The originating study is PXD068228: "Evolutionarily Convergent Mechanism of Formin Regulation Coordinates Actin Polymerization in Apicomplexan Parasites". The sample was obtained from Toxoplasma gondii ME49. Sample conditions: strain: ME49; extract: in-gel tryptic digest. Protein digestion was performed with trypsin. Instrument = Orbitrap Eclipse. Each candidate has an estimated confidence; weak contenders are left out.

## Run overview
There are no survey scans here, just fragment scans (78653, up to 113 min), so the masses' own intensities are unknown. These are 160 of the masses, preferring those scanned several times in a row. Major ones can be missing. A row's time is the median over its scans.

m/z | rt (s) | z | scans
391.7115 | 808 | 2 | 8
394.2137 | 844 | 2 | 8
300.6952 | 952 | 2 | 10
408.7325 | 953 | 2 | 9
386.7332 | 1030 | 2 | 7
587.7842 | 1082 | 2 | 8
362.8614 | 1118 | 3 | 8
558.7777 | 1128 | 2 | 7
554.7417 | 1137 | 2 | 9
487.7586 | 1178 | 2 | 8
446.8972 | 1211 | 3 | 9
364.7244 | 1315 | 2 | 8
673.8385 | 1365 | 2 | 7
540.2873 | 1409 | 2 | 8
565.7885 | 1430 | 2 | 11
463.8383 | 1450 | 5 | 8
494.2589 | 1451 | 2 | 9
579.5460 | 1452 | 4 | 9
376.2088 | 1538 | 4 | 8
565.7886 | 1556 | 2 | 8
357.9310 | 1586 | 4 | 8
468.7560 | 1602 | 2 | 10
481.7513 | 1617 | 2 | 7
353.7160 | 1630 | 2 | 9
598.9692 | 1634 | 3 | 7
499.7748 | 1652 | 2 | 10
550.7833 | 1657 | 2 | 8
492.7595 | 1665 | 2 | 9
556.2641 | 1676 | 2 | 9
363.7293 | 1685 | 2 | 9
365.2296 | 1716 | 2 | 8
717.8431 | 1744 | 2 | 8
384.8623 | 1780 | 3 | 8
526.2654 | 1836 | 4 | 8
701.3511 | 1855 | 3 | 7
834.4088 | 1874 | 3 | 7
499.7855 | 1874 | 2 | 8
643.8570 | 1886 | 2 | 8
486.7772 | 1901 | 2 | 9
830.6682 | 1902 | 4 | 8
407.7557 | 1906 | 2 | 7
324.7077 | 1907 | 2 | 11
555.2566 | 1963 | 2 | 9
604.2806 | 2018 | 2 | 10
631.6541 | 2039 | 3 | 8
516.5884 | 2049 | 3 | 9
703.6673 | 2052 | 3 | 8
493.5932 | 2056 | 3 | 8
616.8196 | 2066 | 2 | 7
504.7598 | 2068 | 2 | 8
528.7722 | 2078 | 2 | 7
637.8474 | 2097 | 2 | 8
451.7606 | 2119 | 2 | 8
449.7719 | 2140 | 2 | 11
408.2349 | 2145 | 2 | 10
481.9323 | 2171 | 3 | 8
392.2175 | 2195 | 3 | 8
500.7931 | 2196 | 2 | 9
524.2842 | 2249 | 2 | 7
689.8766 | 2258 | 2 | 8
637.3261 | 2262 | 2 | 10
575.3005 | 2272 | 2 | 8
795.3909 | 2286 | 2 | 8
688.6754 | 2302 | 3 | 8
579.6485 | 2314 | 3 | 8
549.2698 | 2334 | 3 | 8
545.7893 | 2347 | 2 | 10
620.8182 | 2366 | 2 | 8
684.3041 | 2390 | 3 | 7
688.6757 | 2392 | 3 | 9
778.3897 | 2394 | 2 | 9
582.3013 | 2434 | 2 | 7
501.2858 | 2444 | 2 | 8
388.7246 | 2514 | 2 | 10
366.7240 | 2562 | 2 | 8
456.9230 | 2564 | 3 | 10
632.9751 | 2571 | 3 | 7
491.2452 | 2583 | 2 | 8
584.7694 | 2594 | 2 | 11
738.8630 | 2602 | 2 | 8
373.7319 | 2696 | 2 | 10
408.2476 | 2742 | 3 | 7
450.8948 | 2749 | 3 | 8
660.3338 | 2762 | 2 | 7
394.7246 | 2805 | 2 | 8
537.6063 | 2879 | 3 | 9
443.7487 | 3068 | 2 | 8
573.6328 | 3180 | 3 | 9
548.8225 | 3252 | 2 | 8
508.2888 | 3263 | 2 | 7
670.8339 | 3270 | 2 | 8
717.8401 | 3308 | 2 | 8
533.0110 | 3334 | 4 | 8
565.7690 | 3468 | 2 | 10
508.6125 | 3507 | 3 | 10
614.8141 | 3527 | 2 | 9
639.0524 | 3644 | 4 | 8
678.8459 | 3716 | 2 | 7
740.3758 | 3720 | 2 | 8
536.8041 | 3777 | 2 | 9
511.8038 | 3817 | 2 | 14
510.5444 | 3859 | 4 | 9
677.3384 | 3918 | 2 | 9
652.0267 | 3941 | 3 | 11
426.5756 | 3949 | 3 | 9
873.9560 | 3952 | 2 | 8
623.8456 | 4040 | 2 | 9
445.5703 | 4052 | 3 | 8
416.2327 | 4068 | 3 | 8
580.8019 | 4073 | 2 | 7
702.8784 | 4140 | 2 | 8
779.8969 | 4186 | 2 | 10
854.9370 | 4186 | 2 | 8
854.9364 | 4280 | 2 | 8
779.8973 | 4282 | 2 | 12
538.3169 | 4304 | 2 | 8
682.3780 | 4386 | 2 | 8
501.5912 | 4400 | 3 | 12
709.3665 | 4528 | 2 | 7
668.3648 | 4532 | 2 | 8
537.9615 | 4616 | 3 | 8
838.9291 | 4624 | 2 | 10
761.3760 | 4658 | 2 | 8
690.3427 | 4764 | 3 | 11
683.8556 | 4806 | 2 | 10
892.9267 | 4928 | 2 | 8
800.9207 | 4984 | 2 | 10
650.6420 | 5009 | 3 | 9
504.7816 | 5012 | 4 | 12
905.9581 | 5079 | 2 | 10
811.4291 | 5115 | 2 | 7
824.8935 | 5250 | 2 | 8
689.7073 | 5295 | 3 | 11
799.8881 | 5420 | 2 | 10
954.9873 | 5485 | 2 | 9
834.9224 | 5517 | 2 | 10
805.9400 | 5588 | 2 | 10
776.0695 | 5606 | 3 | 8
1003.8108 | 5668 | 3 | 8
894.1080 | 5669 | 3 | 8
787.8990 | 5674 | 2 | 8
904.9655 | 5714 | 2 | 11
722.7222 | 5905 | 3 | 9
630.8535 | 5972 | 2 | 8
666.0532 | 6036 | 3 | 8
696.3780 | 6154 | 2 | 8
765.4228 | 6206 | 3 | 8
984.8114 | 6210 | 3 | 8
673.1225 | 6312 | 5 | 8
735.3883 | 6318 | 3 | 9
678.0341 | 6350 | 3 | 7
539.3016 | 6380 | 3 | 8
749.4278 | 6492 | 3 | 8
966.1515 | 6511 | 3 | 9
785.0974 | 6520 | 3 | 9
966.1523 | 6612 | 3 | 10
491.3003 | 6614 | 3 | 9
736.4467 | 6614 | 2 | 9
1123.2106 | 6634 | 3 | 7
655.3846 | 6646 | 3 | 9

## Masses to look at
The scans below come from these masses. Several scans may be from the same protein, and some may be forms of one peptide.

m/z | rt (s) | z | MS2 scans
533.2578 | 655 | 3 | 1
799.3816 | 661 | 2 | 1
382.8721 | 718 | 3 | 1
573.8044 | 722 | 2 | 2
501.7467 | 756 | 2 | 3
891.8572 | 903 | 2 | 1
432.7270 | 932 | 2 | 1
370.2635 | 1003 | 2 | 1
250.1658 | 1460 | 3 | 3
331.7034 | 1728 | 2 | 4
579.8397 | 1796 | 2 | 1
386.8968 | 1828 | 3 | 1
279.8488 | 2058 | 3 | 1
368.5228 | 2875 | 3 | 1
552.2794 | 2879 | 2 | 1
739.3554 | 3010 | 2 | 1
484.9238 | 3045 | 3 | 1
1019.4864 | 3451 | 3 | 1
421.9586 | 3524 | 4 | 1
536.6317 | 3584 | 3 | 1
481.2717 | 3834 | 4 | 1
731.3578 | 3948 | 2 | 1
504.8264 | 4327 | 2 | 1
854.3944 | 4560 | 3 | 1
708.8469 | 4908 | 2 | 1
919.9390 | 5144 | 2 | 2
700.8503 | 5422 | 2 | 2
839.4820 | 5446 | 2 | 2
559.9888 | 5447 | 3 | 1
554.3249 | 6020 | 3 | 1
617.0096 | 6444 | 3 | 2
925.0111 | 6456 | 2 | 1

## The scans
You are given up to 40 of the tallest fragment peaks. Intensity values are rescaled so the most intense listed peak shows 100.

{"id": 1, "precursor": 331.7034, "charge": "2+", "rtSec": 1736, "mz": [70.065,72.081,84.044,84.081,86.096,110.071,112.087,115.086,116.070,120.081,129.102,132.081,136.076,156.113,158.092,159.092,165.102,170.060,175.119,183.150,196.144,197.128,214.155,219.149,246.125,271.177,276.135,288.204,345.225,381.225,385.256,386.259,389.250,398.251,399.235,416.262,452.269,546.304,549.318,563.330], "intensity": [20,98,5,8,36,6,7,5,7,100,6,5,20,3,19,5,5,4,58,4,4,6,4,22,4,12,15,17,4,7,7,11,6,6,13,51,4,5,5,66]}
What each peak is: -
Peptide call: no confident match

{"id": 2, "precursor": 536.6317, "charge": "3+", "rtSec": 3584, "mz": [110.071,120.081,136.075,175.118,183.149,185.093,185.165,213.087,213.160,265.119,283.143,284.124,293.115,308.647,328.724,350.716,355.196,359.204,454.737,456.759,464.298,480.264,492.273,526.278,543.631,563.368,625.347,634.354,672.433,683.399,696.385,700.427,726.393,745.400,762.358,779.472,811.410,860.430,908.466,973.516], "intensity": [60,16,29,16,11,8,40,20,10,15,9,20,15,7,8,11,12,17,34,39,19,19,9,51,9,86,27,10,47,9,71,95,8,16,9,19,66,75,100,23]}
What each peak is: y1 175.118; y4 526.278; y5 625.347; y6 696.385; y7 811.410; y8 908.466; y8²⁺ 454.737; y13²⁺ 726.393; b4 464.298; b5 563.368; b6 700.427; b6²⁺ 350.716; b8²⁺ 456.759; b9²⁺ 492.273; b6-NH3 683.399; b7-H2O 779.472; a6 672.433; internal PD-CO 185.093; internal LV-CO 185.165; internal PD 213.087; internal LV 213.160; internal PDA 284.124; H immonium 110.071; F immonium 120.081
Peptide call: RPPLVHPDAVGFFR [99%]
Source protein: Aquarius, putative (TGME49_314410, S8G2P7)

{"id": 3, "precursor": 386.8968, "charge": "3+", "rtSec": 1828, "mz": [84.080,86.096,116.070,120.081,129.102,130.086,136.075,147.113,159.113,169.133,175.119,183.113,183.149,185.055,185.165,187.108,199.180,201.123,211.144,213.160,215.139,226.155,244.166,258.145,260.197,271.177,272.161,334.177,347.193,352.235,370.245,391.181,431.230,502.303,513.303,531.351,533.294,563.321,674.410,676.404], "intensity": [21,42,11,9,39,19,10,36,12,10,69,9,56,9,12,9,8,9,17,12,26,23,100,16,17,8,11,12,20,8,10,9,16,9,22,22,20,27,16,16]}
What each peak is: y1 147.113; y3 347.193; y5 533.294; b2 226.155; b5 513.303; y1-H2O 129.102; y1-NH3 130.086; y2-H2O 258.145; K-NH3 immonium 84.080; L/I immonium 86.096
Peptide call: KPSSLLSVAEK [99%]
Source protein: Aquarius, putative (TGME49_314410, S8G2P7)

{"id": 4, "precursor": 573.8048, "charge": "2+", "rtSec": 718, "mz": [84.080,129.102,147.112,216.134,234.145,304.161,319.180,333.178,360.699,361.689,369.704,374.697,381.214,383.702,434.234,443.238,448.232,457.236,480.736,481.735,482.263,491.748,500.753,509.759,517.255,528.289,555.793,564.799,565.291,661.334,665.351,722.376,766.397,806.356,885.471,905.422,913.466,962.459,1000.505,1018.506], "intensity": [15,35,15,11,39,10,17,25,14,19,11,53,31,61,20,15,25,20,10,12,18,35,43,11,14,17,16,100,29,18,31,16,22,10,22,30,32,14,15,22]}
What each peak is: y1 147.112; y2 234.145; y3 381.214; y4 482.263; b5 528.289; b6 665.351; b6²⁺ 333.178; b7 766.397; b7²⁺ 383.702; b8 913.466; b8²⁺ 457.236; b9 1000.505; b9²⁺ 500.753; y1-H2O 129.102; y2-H2O 216.134; b7-H2O²⁺ 374.697; b8-H2O²⁺ 448.232; b9-H2O²⁺ 491.748; a8 885.471; precursor-H2O²⁺ 564.799; precursor-NH3²⁺ 565.291; K-NH3 immonium 84.080
Peptide call: RQGVSHTFSK [99%]
Source protein: Aquarius, putative (TGME49_314410, S8G2P7)

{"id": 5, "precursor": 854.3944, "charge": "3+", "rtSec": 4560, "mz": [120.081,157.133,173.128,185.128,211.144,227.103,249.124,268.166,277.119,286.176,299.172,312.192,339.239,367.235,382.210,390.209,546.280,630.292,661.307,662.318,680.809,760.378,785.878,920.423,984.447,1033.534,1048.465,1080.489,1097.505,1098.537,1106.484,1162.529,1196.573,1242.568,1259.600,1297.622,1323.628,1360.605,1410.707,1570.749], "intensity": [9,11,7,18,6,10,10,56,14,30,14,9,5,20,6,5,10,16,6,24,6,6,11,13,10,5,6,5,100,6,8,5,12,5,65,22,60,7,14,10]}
What each peak is: y4 546.280; y5 661.307; y6 760.378; y8 1048.465; y11 1360.605; y11²⁺ 680.809; y13 1570.749; y13²⁺ 785.878; b2 277.119; a2 249.124; F immonium 120.081
Peptide call: FEIDNDSGLPLTPNQC[+57.0215]VDAHYR [90%]
Source protein: Aquarius, putative (TGME49_314410, S8G2P7)
Likely also present: QAVITVPAYFNDSQR [z=2] - b3 299.172; y3 390.209; y9 1097.505; y10 1196.573; y11 1297.622; y12 1410.707

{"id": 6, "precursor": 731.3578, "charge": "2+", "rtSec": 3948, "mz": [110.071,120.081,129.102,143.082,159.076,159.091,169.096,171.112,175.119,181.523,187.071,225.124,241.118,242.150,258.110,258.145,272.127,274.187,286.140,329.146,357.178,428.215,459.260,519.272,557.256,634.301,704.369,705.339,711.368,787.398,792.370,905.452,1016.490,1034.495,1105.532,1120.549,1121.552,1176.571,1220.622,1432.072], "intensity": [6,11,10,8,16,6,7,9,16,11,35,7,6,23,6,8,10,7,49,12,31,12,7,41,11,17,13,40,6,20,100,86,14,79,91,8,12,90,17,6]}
What each peak is: y1 175.119; y2 274.187; y4 519.272; y5 634.301; y6 705.339; y7 792.370; y8 905.452; y9 1034.495; y10 1105.532; y11 1176.571; b2 187.071; b3 286.140; b4 357.178; b5 428.215; b6 557.256; y9-H2O 1016.490; a2 159.076; a3 258.145; internal AA 143.082; internal AV 171.112; internal AVA 242.150; internal AAE 272.127
Peptide call: DAVAAELSADNMVR [99%]
Source protein: Aquarius, putative (TGME49_314410, S8G2P7)

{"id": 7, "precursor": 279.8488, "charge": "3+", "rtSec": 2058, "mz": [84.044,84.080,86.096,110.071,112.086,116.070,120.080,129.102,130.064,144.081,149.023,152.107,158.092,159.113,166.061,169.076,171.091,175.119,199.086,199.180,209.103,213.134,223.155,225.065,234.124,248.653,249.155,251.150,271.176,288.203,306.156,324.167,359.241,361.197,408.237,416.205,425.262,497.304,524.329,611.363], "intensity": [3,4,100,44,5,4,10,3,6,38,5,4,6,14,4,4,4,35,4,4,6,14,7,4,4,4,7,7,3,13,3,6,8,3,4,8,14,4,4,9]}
What each peak is: y1 175.119; y2 288.203; y3 425.262; y3²⁺ 213.134; y4 524.329; y5 611.363; y1-NH3 158.092; y2-NH3 271.176; y3-NH3 408.237; a2 199.180; internal HL-CO 223.155; internal HL 251.150; internal SVH-H2O 306.156; internal SVH 324.167; L/I immonium 86.096; H immonium 110.071; R-NH3 immonium 112.086
Peptide call: LLSVHLR [99%]
Source protein: Transmembrane protein (TGME49_300220, S8ET43)

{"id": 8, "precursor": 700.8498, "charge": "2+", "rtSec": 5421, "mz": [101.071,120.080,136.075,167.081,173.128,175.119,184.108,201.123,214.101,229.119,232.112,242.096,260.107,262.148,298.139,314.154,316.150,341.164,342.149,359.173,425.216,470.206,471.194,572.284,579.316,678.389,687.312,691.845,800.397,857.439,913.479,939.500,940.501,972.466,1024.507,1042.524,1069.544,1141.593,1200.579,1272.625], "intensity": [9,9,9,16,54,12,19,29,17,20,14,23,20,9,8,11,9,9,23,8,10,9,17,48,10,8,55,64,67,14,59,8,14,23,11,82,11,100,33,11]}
What each peak is: y1 175.119; y3 425.216; y4 572.284; y5 687.312; y6 800.397; y7 913.479; y8 1042.524; y9 1141.593; y10 1272.625; b2 260.107; b3 359.173; y8-H2O 1024.507; b2-H2O 242.096; b3-H2O 341.164; b3-NH3 342.149; b4-H2O 470.206; b4-NH3 471.194; a1 101.071; a2 232.112; precursor-H2O²⁺ 691.845; internal VE-CO 201.123; internal VE 229.119; F immonium 120.080; Y immonium 136.075
Peptide call: QMVELLDFYSR [99%]
Source protein: Aquarius, putative (TGME49_314410, S8G2P7)

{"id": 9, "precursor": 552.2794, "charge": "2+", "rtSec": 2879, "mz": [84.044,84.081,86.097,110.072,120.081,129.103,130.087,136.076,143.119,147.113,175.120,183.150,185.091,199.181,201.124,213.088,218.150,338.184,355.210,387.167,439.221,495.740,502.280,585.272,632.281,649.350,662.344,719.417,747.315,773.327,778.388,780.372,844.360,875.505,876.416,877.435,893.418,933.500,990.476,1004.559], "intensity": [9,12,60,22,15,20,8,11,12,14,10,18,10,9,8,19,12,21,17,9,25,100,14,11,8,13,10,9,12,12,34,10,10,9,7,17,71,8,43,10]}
What each peak is: y1 147.113; y2 218.150; y3 355.210; y4 502.280; y5 649.350; y6 778.388; y7 893.418; y8 990.476; y8²⁺ 495.740; y1-H2O 129.103; y1-NH3 130.087; y2-NH3 201.124; y3-NH3 338.184; a2 183.150; internal PD-CO 185.091; internal PD 213.088; internal PDEFFH 773.327; E-H2O immonium 84.044; K-NH3 immonium 84.081; L/I immonium 86.097; H immonium 110.072; F immonium 120.081
Peptide call: LPDEFFHAK [99%]
Source protein: Aquarius, putative (TGME49_314410, S8G2P7)

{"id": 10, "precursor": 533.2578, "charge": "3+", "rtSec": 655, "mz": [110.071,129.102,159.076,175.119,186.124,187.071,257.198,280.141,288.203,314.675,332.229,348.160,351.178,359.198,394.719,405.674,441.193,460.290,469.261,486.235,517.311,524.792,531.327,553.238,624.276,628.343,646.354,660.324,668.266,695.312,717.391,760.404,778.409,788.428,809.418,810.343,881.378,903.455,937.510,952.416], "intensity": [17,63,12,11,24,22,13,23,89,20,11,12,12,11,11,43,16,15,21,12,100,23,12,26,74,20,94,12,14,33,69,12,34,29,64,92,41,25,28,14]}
What each peak is: y3 332.229; y5 460.290; y6 517.311; y7 646.354; y8 717.391; y8²⁺ 359.198; y9 788.428; y9²⁺ 394.719; y10 903.455; b3 280.141; b4 351.178; b6 553.238; b7 624.276; b8 695.312; b8²⁺ 348.160; b9 810.343; b9²⁺ 405.674; b10 881.378; b10²⁺ 441.193; b11 952.416; y1-H2O 129.102; y2-H2O 257.198; y7-H2O 628.343; y7-H2O²⁺ 314.675; internal AS 159.076; internal GK 186.124; internal DA 187.071; H immonium 110.071
Peptide call: AAHASDAADAAEGGAGKK [99%]
Source protein: Aquarius, putative (TGME49_314410, S8G2P7)

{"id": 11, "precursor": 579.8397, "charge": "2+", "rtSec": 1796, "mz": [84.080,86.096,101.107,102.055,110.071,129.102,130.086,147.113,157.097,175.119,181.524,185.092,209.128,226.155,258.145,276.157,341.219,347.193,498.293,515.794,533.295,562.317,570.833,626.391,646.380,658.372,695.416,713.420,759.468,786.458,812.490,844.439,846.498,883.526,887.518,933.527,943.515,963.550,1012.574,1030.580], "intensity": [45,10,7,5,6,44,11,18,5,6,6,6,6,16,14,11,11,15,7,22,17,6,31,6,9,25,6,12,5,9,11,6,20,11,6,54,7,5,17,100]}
The same neutral mass as scan 3, in a different charge state. The peaks in common include that scan's b2, y1, y3 and y5.
What each peak is: y1 147.113; y2 276.157; y3 347.193; y5 533.295; y6 646.380; y7 759.468; y8 846.498; y9 933.527; y10 1030.580; y10²⁺ 515.794; b2 226.155; b6 626.391; b7 713.420; b8 812.490; b9 883.526; b10 1012.574; y1-H2O 129.102; y1-NH3 130.086; y2-H2O 258.145; b2-NH3 209.128; b7-H2O 695.416; a1 101.107; precursor-H2O²⁺ 570.833; internal PS-CO 157.097; internal PS 185.092; internal PSSLL 498.293; K-NH3 immonium 84.080; L/I immonium 86.096; E immonium 102.055
Peptide call: KPSSLLSVAEK [99%]
Source protein: Aquarius, putative (TGME49_314410, S8G2P7)

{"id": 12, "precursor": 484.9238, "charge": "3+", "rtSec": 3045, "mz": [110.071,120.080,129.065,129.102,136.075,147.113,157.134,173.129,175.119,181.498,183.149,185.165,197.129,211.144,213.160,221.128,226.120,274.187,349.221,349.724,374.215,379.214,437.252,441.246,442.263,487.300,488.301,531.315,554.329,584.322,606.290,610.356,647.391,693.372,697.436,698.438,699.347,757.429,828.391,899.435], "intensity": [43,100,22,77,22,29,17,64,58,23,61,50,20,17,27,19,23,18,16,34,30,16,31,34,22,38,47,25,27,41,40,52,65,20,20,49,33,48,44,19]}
What each peak is: y1 175.119; y2 274.187; y3 437.252; y4 584.322; y5 699.347; y6 828.391; y7 899.435; b4 441.246; b4²⁺ 221.128; b5 554.329; F immonium 120.080; Y immonium 136.075
Peptide call: KSPQLAEDFYVR [90%]
Source protein: VOC domain-containing protein (TGME49_205130, S8F2M0)

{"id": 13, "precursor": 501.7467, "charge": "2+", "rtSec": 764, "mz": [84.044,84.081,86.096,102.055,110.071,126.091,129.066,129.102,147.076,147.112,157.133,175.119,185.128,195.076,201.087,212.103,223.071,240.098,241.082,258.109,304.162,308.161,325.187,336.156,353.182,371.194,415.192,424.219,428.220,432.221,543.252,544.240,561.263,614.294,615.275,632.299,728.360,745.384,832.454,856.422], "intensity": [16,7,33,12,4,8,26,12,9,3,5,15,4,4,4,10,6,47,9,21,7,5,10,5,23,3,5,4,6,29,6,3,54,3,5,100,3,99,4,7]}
What each peak is: y1 175.119; y2 304.162; y3 432.221; y4 561.263; y5 632.299; y6 745.384; b2 258.109; b3 371.194; y3-NH3 415.192; y4-H2O 543.252; y4-NH3 544.240; y5-H2O 614.294; y5-NH3 615.275; y6-NH3 728.360; y7-NH3 856.422; y7-H2O²⁺ 428.220; b2-H2O 240.098; b2-NH3 241.082; b3-H2O 353.182; b4-H2O 424.219; a1 102.055; internal LA-CO 157.133; internal LA 185.128; internal AE 201.087; E-H2O immonium 84.044; L/I immonium 86.096
Peptide call: EQLAEQER [99%]
Source protein: Aquarius, putative (TGME49_314410, S8G2P7)

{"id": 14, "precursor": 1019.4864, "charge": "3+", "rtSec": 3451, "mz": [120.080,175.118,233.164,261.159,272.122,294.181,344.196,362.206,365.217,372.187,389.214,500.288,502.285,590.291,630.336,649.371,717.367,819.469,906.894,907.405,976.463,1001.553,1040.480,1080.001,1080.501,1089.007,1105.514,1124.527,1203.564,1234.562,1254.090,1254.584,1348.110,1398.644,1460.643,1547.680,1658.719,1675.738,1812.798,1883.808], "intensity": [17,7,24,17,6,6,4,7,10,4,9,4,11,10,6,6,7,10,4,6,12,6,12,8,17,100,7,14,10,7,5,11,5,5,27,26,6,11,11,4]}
What each peak is: y1 175.118; y5 590.291; y9 976.463; y10 1105.514; y11 1234.562; y13 1460.643; y14 1547.680; y15 1675.738; y16 1812.798; y16²⁺ 906.894; y17 1883.808; y19²⁺ 1040.480; y20²⁺ 1089.007; y21²⁺ 1124.527; y23²⁺ 1203.564; y24²⁺ 1254.090; y26²⁺ 1348.110; y27²⁺ 1398.644; b2 261.159; b3 362.206; y15-NH3 1658.719; y20-H2O²⁺ 1080.001; y20-NH3²⁺ 1080.501; b3-H2O 344.196; a2 233.164; internal PPV 294.181; internal APPV 365.217; internal PPVAHQ 630.336; F immonium 120.080; y24²⁺ 13C 1254.584
Peptide call: FLTSTTSAAPPVAHQSPEEEGSLEAQSER [99%]
Source protein: Transmembrane protein (TGME49_300220, S8ET43)

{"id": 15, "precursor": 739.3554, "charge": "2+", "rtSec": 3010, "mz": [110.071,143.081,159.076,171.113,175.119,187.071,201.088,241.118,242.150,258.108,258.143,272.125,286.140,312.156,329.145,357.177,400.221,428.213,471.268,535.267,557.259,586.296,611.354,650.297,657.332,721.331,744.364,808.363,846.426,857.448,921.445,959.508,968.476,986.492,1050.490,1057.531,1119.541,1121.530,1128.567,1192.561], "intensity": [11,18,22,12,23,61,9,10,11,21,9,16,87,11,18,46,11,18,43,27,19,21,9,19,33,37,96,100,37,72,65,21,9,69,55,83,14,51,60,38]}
Compared with scan 6, the neutral mass is about 16.00 Da heavier. The peaks in common include scan 6's b2, b3, b4, b5, b6 and y1. Shifted by that mass: scan 6's y4 to 535.267, y5 to 650.297, y6 to 721.331, y7 to 808.363, y8 to 921.445.
What each peak is: y1 175.119; y4 535.267; y5 650.297; y6 721.331; y7 808.363; y8 921.445; y9 1050.490; y10 1121.530; y11 1192.561; b2 187.071; b3 286.140; b4 357.177; b5 428.213; b6 557.259; y4-CH4SO 471.268; y5-CH4SO 586.296; y6-CH4SO 657.332; y7-CH4SO 744.364; y8-CH4SO 857.448; y9-CH4SO 986.492; y10-CH4SO 1057.531; y11-CH4SO 1128.567; a2 159.076; a3 258.143; a5 400.221; internal AA 143.081; internal AV 171.113; internal AE 201.088; internal AVA 242.150; internal AAE 272.125
Peptide call: DAVAAELSADNM[+15.9949]VR [99%]
Source protein: Aquarius, putative (TGME49_314410, S8G2P7)

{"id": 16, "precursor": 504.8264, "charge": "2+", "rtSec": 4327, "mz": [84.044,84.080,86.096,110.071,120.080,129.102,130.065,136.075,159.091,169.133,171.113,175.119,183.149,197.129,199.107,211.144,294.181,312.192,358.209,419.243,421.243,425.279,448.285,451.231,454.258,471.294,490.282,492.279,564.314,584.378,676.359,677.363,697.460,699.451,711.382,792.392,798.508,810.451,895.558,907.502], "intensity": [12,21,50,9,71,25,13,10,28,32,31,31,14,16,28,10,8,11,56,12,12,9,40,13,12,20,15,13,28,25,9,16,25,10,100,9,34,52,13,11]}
What each peak is: y4 358.209; y5 471.294; y6 584.378; y7 697.460; y8 798.508; y9 895.558; y9²⁺ 448.285; b2 211.144; b3 312.192; b4 425.279; y1-H2O 129.102; b3-H2O 294.181; a2 183.149; K-NH3 immonium 84.080; L/I immonium 86.096
Peptide call: LPTIILPGGK [99%]
Source protein: VOC domain-containing protein (TGME49_205130, S8F2M0)

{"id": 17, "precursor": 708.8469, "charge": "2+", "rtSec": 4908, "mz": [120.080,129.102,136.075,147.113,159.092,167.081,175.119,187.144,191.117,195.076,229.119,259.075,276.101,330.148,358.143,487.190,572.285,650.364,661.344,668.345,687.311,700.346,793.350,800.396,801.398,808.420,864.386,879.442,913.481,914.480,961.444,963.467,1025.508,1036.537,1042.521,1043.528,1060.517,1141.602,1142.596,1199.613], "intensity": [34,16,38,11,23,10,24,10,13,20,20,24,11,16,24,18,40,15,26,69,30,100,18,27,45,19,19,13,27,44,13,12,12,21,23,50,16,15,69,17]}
Against scan 8, the neutral mass is about 15.99 Da heavier. The peaks in common include scan 8's y1, y4, y5, y6, y7, y8 and y9. Shifted by that mass: scan 8's b2 to 276.101.
What each peak is: y1 175.119; y4 572.285; y5 687.311; y6 800.396; y7 913.481; y8 1042.521; y9 1141.602; b2 276.101; b2-NH3 259.075; b3-NH3 358.143; b4-NH3 487.190; F immonium 120.080; Y immonium 136.075
Peptide call: QM[+15.9949]VELLDFYSR [99%]
Source protein: Aquarius, putative (TGME49_314410, S8G2P7)

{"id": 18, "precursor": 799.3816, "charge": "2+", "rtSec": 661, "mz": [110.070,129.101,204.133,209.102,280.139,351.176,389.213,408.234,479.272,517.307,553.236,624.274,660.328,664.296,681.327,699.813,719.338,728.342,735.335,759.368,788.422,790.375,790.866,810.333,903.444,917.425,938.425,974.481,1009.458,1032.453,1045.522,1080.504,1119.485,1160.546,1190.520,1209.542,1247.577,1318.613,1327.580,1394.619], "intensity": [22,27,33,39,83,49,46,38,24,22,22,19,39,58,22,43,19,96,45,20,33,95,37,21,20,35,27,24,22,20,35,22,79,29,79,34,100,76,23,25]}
What each peak is: y2 204.133; y5 389.213; y8 660.328; y11 917.425; y12 1032.453; y13 1119.485; y14 1190.520; y15 1327.580; y15²⁺ 664.296; y16²⁺ 699.813; y17²⁺ 735.335; b4 408.234; b5 479.272; b7 681.327; b10 938.425; b11 1009.458; b12 1080.504; b13 1209.542; b16 1394.619; y1-H2O 129.101; precursor-H2O²⁺ 790.375; precursor-NH3²⁺ 790.866; internal AH 209.102; internal AAH 280.139; internal AAHA 351.176; H immonium 110.070
Peptide call: KAAHASDAADAAEGGAGK [99%]
Source protein: Aquarius, putative (TGME49_314410, S8G2P7)

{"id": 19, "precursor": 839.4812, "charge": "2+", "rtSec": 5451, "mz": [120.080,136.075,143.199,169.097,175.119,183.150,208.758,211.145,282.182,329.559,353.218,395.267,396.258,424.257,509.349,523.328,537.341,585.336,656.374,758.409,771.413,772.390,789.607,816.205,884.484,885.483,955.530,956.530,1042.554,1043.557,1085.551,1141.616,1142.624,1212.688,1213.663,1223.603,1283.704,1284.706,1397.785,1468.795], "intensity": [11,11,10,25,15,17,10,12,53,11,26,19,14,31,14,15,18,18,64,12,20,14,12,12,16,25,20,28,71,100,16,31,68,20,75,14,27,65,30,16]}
What each peak is: y1 175.119; y5 585.336; y6 656.374; y8 884.484; y9 955.530; y10 1042.554; y11 1141.616; y13 1283.704; b2 211.145; b3 282.182; b4 395.267; b6 537.341; a2 183.150; a6 509.349; internal PALA 353.218; internal PALAA 424.257; internal PALAAV 523.328
Peptide call: LPALAAVSAIDAPAELR [99%]
Source protein: Aquarius, putative (TGME49_314410, S8G2P7)

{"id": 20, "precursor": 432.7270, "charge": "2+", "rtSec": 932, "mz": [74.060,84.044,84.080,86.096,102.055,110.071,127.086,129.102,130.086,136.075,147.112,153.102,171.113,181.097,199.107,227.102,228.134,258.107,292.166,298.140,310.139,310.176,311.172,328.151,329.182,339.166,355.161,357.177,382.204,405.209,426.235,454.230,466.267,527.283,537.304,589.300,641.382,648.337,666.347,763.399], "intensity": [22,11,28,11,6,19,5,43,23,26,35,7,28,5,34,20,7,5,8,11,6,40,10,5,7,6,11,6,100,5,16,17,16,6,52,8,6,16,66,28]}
What each peak is: y1 147.112; y2 310.176; y4 466.267; y5 537.304; y6 666.347; y7 763.399; y7²⁺ 382.204; b2 199.107; b3 328.151; y1-H2O 129.102; y1-NH3 130.086; y2-H2O 292.166; y6-H2O 648.337; b2-H2O 181.097; b3-H2O 310.139; a1 74.060; a2 171.113; internal PE 227.102; internal AGV 228.134; internal EAG 258.107; internal PEA 298.140; internal PEAG 355.161; internal EAGV 357.177; internal PEAGV 454.230; E-H2O immonium 84.044; K-NH3 immonium 84.080; E immonium 102.055; Y immonium 136.075
Peptide call: TPEAGVYK [99%]
Source protein: Aquarius, putative (TGME49_314410, S8G2P7)

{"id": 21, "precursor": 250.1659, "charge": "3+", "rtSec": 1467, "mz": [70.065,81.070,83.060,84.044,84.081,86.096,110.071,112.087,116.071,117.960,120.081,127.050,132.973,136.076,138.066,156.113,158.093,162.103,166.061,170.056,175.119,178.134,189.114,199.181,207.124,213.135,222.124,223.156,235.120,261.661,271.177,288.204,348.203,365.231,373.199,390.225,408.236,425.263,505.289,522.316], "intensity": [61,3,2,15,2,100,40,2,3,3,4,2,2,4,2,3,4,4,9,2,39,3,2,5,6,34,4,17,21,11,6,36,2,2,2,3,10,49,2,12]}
What each peak is: -
Peptide call: no peptide assigned

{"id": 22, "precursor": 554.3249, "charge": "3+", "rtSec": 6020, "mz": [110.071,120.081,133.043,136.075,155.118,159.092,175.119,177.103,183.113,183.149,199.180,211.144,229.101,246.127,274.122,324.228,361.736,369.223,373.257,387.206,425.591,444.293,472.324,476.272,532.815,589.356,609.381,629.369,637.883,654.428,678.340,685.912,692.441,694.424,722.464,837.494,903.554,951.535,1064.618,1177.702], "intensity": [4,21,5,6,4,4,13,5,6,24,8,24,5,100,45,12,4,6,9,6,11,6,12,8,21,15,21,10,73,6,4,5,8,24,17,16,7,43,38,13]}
What each peak is: y1 175.119; y3 373.257; y4 472.324; y5 609.381; y6 722.464; y6²⁺ 361.736; y7 837.494; y8 951.535; y8²⁺ 476.272; y9 1064.618; y9²⁺ 532.815; y10 1177.702; y10²⁺ 589.356; y11²⁺ 637.883; y11³⁺ 425.591; y12²⁺ 694.424; b2 274.122; b3 387.206; y11-NH3²⁺ 629.369; y12-NH3²⁺ 685.912; a1 133.043; a2 246.127; internal LP-CO 183.149; internal LP 211.144; internal ILP 324.228; H immonium 110.071
Peptide call: C[+57.0215]ILPLLNDLHVVVR [99%]
Source protein: Aquarius, putative (TGME49_314410, S8G2P7)

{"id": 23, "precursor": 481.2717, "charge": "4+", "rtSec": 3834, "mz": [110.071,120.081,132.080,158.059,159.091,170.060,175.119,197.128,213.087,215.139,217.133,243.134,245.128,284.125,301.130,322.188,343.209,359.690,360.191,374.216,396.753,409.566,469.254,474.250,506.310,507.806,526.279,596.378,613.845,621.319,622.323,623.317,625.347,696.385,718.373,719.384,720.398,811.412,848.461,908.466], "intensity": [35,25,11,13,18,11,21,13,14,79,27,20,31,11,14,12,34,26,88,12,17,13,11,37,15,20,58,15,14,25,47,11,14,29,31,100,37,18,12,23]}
Compared with scan 2, this peptide measures about 314.18 Da heavier. Recurring here: scan 2's y1, y4, y5, y6, y7 and y8. Shifted by that mass, divided by the ion's charge: scan 2's b6²⁺ to 507.806 (b8²⁺ here), b8²⁺ to 613.845 (b10²⁺ here).
What each peak is: y1 175.119; y2 322.188; y3 469.254; y4 526.279; y5 625.347; y6 696.385; y7 811.412; y8 908.466; b8²⁺ 507.806; b10²⁺ 613.845; b10³⁺ 409.566; internal PDA 284.125; H immonium 110.071; F immonium 120.081; W immonium 159.091
Peptide call: WKRPPLVHPDAVGFFR [99%]
Source protein: Aquarius, putative (TGME49_314410, S8G2P7)

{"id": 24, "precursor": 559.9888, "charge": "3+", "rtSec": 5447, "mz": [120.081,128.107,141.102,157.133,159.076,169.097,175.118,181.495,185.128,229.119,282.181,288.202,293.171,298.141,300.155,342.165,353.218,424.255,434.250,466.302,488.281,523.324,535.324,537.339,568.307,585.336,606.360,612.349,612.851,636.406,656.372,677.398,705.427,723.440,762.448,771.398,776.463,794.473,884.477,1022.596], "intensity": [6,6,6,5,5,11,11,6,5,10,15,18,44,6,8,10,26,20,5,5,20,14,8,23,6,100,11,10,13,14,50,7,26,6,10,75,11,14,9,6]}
Same neutral mass as scan 19, in a different charge state and at about the same time. Shared peaks include scan 19's b3, b6, y1, y5, y6 and y8.
What each peak is: y1 175.118; y2 288.202; y4 488.281; y5 585.336; y5²⁺ 293.171; y6 656.372; y7 771.398; y8 884.477; b3 282.181; b5 466.302; b6 537.339; b7 636.406; b8 723.440; b9 794.473; y5-NH3 568.307; b8-H2O 705.427; b9-H2O 776.463; internal PA-CO 141.102; internal AL-CO 157.133; internal SA 159.076; internal PA 169.097; internal AL 185.128; internal ID 229.119; internal PAE 298.141; internal AID 300.155; internal PALA 353.218; internal PALAA 424.255; internal PALAAV 523.324
Peptide call: LPALAAVSAIDAPAELR [98%]
Source protein: Aquarius, putative (TGME49_314410, S8G2P7)

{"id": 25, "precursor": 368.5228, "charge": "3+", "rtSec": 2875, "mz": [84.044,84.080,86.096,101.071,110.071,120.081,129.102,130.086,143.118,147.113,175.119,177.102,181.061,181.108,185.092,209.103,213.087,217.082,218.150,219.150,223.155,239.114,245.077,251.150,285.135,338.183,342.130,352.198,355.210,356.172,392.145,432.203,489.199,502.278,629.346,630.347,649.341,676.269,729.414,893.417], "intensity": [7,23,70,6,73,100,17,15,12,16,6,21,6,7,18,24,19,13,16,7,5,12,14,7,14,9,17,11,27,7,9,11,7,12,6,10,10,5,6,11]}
The same neutral mass as scan 9, in a different charge state and at about the same time. Recurring here: that scan's y1, y2, y3, y4, y5 and y7.
What each peak is: y1 147.113; y2 218.150; y3 355.210; y4 502.278; y5 649.341; y7 893.417; y1-H2O 129.102; y1-NH3 130.086; y3-NH3 338.183; internal HA-CO 181.108; internal PD-CO 185.092; internal HA 209.103; internal PD 213.087; internal DE-CO 217.082; internal DE 245.077; internal FH 285.135; internal PDE 342.130; internal FHA 356.172; internal DEF 392.145; internal FFH 432.203; internal PDEF 489.199; E-H2O immonium 84.044; K-NH3 immonium 84.080; L/I immonium 86.096; H immonium 110.071; F immonium 120.081
Peptide call: LPDEFFHAK [99%]
Source protein: Aquarius, putative (TGME49_314410, S8G2P7)

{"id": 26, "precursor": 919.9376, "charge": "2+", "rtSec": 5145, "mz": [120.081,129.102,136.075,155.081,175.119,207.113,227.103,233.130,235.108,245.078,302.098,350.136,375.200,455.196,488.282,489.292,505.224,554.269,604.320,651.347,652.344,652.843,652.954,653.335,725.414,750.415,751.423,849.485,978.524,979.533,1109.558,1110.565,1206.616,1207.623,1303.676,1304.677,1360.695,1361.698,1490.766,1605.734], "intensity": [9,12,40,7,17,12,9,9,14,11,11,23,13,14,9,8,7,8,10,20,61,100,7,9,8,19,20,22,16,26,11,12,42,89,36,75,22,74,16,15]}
What each peak is: y1 175.119; y3 375.200; y4 488.282; y5 651.347; y6 750.415; y7 849.485; y8 978.524; y9 1109.558; y10 1206.616; y11 1303.676; y11²⁺ 652.344; y12 1360.695; b2 235.108; b3 350.136; a2 207.113; internal DEG 302.098; internal PPME 455.196; internal PPMEV 554.269; internal PPMEVV 653.335; Y immonium 136.075; y9 13C 1110.565
Peptide call: YADEGPPMEVVYLAER [99%]
Source protein: Aquarius, putative (TGME49_314410, S8G2P7)

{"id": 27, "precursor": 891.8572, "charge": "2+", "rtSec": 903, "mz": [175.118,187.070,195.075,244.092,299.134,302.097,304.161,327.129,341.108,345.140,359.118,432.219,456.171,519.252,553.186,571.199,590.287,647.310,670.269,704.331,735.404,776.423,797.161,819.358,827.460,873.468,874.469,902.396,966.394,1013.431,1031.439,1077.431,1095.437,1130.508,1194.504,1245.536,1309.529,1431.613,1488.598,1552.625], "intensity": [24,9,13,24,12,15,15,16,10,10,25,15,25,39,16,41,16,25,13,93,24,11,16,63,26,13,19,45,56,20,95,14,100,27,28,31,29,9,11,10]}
What each peak is: y1 175.118; y2 304.161; y3 432.219; y4 519.252; y5 590.287; y6 647.310; y7 704.331; y8 819.358; y9 966.394; y10 1095.437; y11 1194.504; y12 1309.529; y15 1552.625; b4 345.140; y9-CH4SO 902.396; y10-CH4SO 1031.439; y10-H2O 1077.431; y11-CH4SO 1130.508; y12-CH4SO 1245.536; b4-H2O 327.129; b5-H2O 456.171; b6-H2O 571.199; b7-H2O 670.269; internal GE 187.070; internal GGE 244.092; internal GED 302.097; internal GGED 359.118
Peptide call: ETGGEDVEM[+15.9949]DGGASQER [99%]
Source protein: Aquarius, putative (TGME49_314410, S8G2P7)

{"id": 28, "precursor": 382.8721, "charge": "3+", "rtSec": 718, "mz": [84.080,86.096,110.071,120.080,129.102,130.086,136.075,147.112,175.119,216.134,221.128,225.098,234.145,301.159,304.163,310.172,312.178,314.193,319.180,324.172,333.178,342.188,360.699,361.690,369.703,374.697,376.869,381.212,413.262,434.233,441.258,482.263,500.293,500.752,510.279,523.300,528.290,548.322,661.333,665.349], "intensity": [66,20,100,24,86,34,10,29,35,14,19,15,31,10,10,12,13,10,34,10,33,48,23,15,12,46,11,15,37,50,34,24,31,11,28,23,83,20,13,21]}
The same neutral mass as scan 4, in a different charge state and at about the same time. Shared peaks include scan 4's b5, b6, b6²⁺, b9²⁺, y1, y2, y3 and y4.
What each peak is: y1 147.112; y2 234.145; y3 381.212; y4 482.263; b3 342.188; b4 441.258; b5 528.290; b6 665.349; b6²⁺ 333.178; b9²⁺ 500.752; y1-H2O 129.102; y1-NH3 130.086; y2-H2O 216.134; y5-H2O²⁺ 301.159; b5-H2O 510.279; b7-H2O²⁺ 374.697; a3 314.193; a4 413.262; a5 500.293; precursor-H2O³⁺ 376.869; internal SH 225.098; K-NH3 immonium 84.080; H immonium 110.071; F immonium 120.080
Peptide call: RQGVSHTFSK [99%]
Source protein: Aquarius, putative (TGME49_314410, S8G2P7)

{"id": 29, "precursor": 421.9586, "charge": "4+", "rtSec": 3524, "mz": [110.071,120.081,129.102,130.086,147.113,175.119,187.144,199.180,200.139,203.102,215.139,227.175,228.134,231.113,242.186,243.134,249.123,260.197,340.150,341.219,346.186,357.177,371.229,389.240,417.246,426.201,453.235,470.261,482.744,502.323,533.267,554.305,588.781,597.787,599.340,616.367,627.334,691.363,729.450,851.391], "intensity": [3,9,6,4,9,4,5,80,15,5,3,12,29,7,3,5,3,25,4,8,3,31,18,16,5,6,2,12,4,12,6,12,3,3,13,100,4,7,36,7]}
What each peak is: y1 175.119; y3 417.246; y4 554.305; y5 691.363; y5²⁺ 346.186; y6 851.391; y6²⁺ 426.201; y7²⁺ 482.744; y8²⁺ 533.267; y9²⁺ 597.787; y9-H2O²⁺ 588.781; a2 249.123; H immonium 110.071; F immonium 120.081
Peptide call: EFLTETLC[+57.0215]HHLER [90%]
Source protein: Aquarius, putative (TGME49_314410, S8G2P7)
Likely also present: LINIELK [z=2] - y1 147.113; b2 227.175; y2 260.197; b3 341.219; y3 389.240; y4 502.323; y5 616.367; y6 729.450

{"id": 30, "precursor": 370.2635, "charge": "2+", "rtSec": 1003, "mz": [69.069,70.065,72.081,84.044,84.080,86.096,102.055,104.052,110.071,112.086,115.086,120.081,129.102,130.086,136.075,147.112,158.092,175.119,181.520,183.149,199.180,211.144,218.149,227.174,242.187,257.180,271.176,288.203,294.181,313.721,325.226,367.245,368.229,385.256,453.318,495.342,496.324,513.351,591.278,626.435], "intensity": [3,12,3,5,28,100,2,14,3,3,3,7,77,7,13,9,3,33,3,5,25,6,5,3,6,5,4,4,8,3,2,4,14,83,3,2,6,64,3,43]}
What each peak is: -
Peptide call: unidentified

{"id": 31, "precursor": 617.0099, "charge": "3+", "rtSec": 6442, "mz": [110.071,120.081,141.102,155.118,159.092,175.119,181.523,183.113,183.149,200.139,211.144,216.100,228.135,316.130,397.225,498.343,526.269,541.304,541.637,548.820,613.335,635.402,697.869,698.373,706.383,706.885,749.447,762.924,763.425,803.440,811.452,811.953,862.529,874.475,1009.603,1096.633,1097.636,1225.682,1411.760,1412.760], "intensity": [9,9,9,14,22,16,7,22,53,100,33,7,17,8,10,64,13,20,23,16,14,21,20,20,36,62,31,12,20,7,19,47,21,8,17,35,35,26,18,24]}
What each peak is: y1 175.119; y4 498.343; y5 635.402; y6 749.447; y7 862.529; y8 1009.603; y9 1096.633; y9²⁺ 548.820; y10 1225.682; y10²⁺ 613.335; y11 1411.760; y11²⁺ 706.383; y12²⁺ 762.924; y13²⁺ 811.452; y13³⁺ 541.304; b2 228.135; y11-NH3²⁺ 697.869; a2 200.139; internal LP-CO 183.149; internal LP 211.144; internal WE 316.130; internal PLW 397.225; internal PLWE 526.269; H immonium 110.071; F immonium 120.081; W immonium 159.092; y13³⁺ 13C 541.637; y11-NH3²⁺ 13C 698.373; y11²⁺ 13C 706.885; y12²⁺ 13C 763.425; y9 13C 1097.636; y11 13C 1412.760
Peptide call: NLPLWESFLNHPLLR [99%]
Source protein: Aquarius, putative (TGME49_314410, S8G2P7)

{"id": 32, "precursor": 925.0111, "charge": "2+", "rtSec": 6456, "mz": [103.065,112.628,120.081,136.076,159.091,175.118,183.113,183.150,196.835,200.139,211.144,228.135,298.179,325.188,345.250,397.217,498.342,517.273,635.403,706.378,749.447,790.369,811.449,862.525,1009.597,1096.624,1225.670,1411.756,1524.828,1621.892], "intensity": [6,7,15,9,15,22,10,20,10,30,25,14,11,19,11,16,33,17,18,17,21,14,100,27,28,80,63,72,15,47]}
Same neutral mass as scan 31, in a different charge state and at about the same time. Shared peaks include that scan's y6, y7, y8, y9, y10, y11, y11²⁺ and y13²⁺.
What each peak is: y1 175.118; y4 498.342; y5 635.403; y6 749.447; y7 862.525; y8 1009.597; y9 1096.624; y10 1225.670; y11 1411.756; y11²⁺ 706.378; y12 1524.828; y13 1621.892; y13²⁺ 811.449; b2 228.135; b3 325.188; a2 200.139; internal LP-CO 183.150; internal LP 211.144; F immonium 120.081; W immonium 159.091
Peptide call: NLPLWESFLNHPLLR [99%]
Source protein: Aquarius, putative (TGME49_314410, S8G2P7)

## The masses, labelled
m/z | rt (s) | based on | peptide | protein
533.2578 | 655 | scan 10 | AAHASDAADAAEGGAGKK | Aquarius, putative (S8G2P7)
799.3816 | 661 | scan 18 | KAAHASDAADAAEGGAGK | Aquarius, putative (S8G2P7)
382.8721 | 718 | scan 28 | RQGVSHTFSK | Aquarius, putative (S8G2P7)
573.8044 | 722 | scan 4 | RQGVSHTFSK | Aquarius, putative (S8G2P7)
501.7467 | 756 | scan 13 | EQLAEQER | Aquarius, putative (S8G2P7)
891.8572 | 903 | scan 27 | ETGGEDVEM[+15.9949]DGGASQER | Aquarius, putative (S8G2P7)
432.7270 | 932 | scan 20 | TPEAGVYK | Aquarius, putative (S8G2P7)
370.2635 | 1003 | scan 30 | unassigned | -
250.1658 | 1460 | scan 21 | unassigned | -
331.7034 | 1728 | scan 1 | unassigned | -
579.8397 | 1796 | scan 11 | KPSSLLSVAEK | Aquarius, putative (S8G2P7)
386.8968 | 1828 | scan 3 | KPSSLLSVAEK | Aquarius, putative (S8G2P7)
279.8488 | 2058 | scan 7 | LLSVHLR | Transmembrane protein (S8ET43)
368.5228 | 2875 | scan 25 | LPDEFFHAK | Aquarius, putative (S8G2P7)
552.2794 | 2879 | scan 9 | LPDEFFHAK | Aquarius, putative (S8G2P7)
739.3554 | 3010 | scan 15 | DAVAAELSADNM[+15.9949]VR | Aquarius, putative (S8G2P7)
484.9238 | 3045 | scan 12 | KSPQLAEDFYVR | VOC domain-containing protein (S8F2M0)
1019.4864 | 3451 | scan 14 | FLTSTTSAAPPVAHQSPEEEGSLEAQSER | Transmembrane protein (S8ET43)
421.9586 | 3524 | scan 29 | EFLTETLC[+57.0215]HHLER | Aquarius, putative (S8G2P7)
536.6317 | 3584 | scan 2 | RPPLVHPDAVGFFR | Aquarius, putative (S8G2P7)
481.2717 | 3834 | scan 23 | WKRPPLVHPDAVGFFR | Aquarius, putative (S8G2P7)
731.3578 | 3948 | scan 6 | DAVAAELSADNMVR | Aquarius, putative (S8G2P7)
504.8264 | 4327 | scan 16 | LPTIILPGGK | VOC domain-containing protein (S8F2M0)
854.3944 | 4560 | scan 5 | FEIDNDSGLPLTPNQC[+57.0215]VDAHYR | Aquarius, putative (S8G2P7)
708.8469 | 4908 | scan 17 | QM[+15.9949]VELLDFYSR | Aquarius, putative (S8G2P7)
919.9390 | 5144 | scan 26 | YADEGPPMEVVYLAER | Aquarius, putative (S8G2P7)
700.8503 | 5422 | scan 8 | QMVELLDFYSR | Aquarius, putative (S8G2P7)
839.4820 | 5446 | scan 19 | LPALAAVSAIDAPAELR | Aquarius, putative (S8G2P7)
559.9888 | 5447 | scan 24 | LPALAAVSAIDAPAELR | Aquarius, putative (S8G2P7)
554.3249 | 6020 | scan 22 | C[+57.0215]ILPLLNDLHVVVR | Aquarius, putative (S8G2P7)
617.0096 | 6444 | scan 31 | NLPLWESFLNHPLLR | Aquarius, putative (S8G2P7)
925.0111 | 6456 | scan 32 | NLPLWESFLNHPLLR | Aquarius, putative (S8G2P7)

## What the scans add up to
- Scans 2, 3, 4, 5, 6, 8, 9, 10, 11, 13, 15, 17, 18, 19, 20, 22, 23, 24, 25, 26, 27, 28, 29, 31 and 32: 18 peptides of Aquarius, putative (TGME49_314410, S8G2P7). These scans cover residues 119-128, 134-157, 172-190, 328-342, 360-376, 382-404, 448-458, 585-600, 617-630, 639-679, 700-716 and 776-788 of its 2250 residues.
- Scans 7 and 14: 2 peptides of Transmembrane protein (TGME49_300220, S8ET43). These scans cover residues 1088-1116 and 1405-1411 of its 1823 residues.
- Scans 12 and 16: 2 peptides of VOC domain-containing protein (TGME49_205130, S8F2M0). These scans cover residues 4271-4280 and 4335-4346 of its 4817 residues.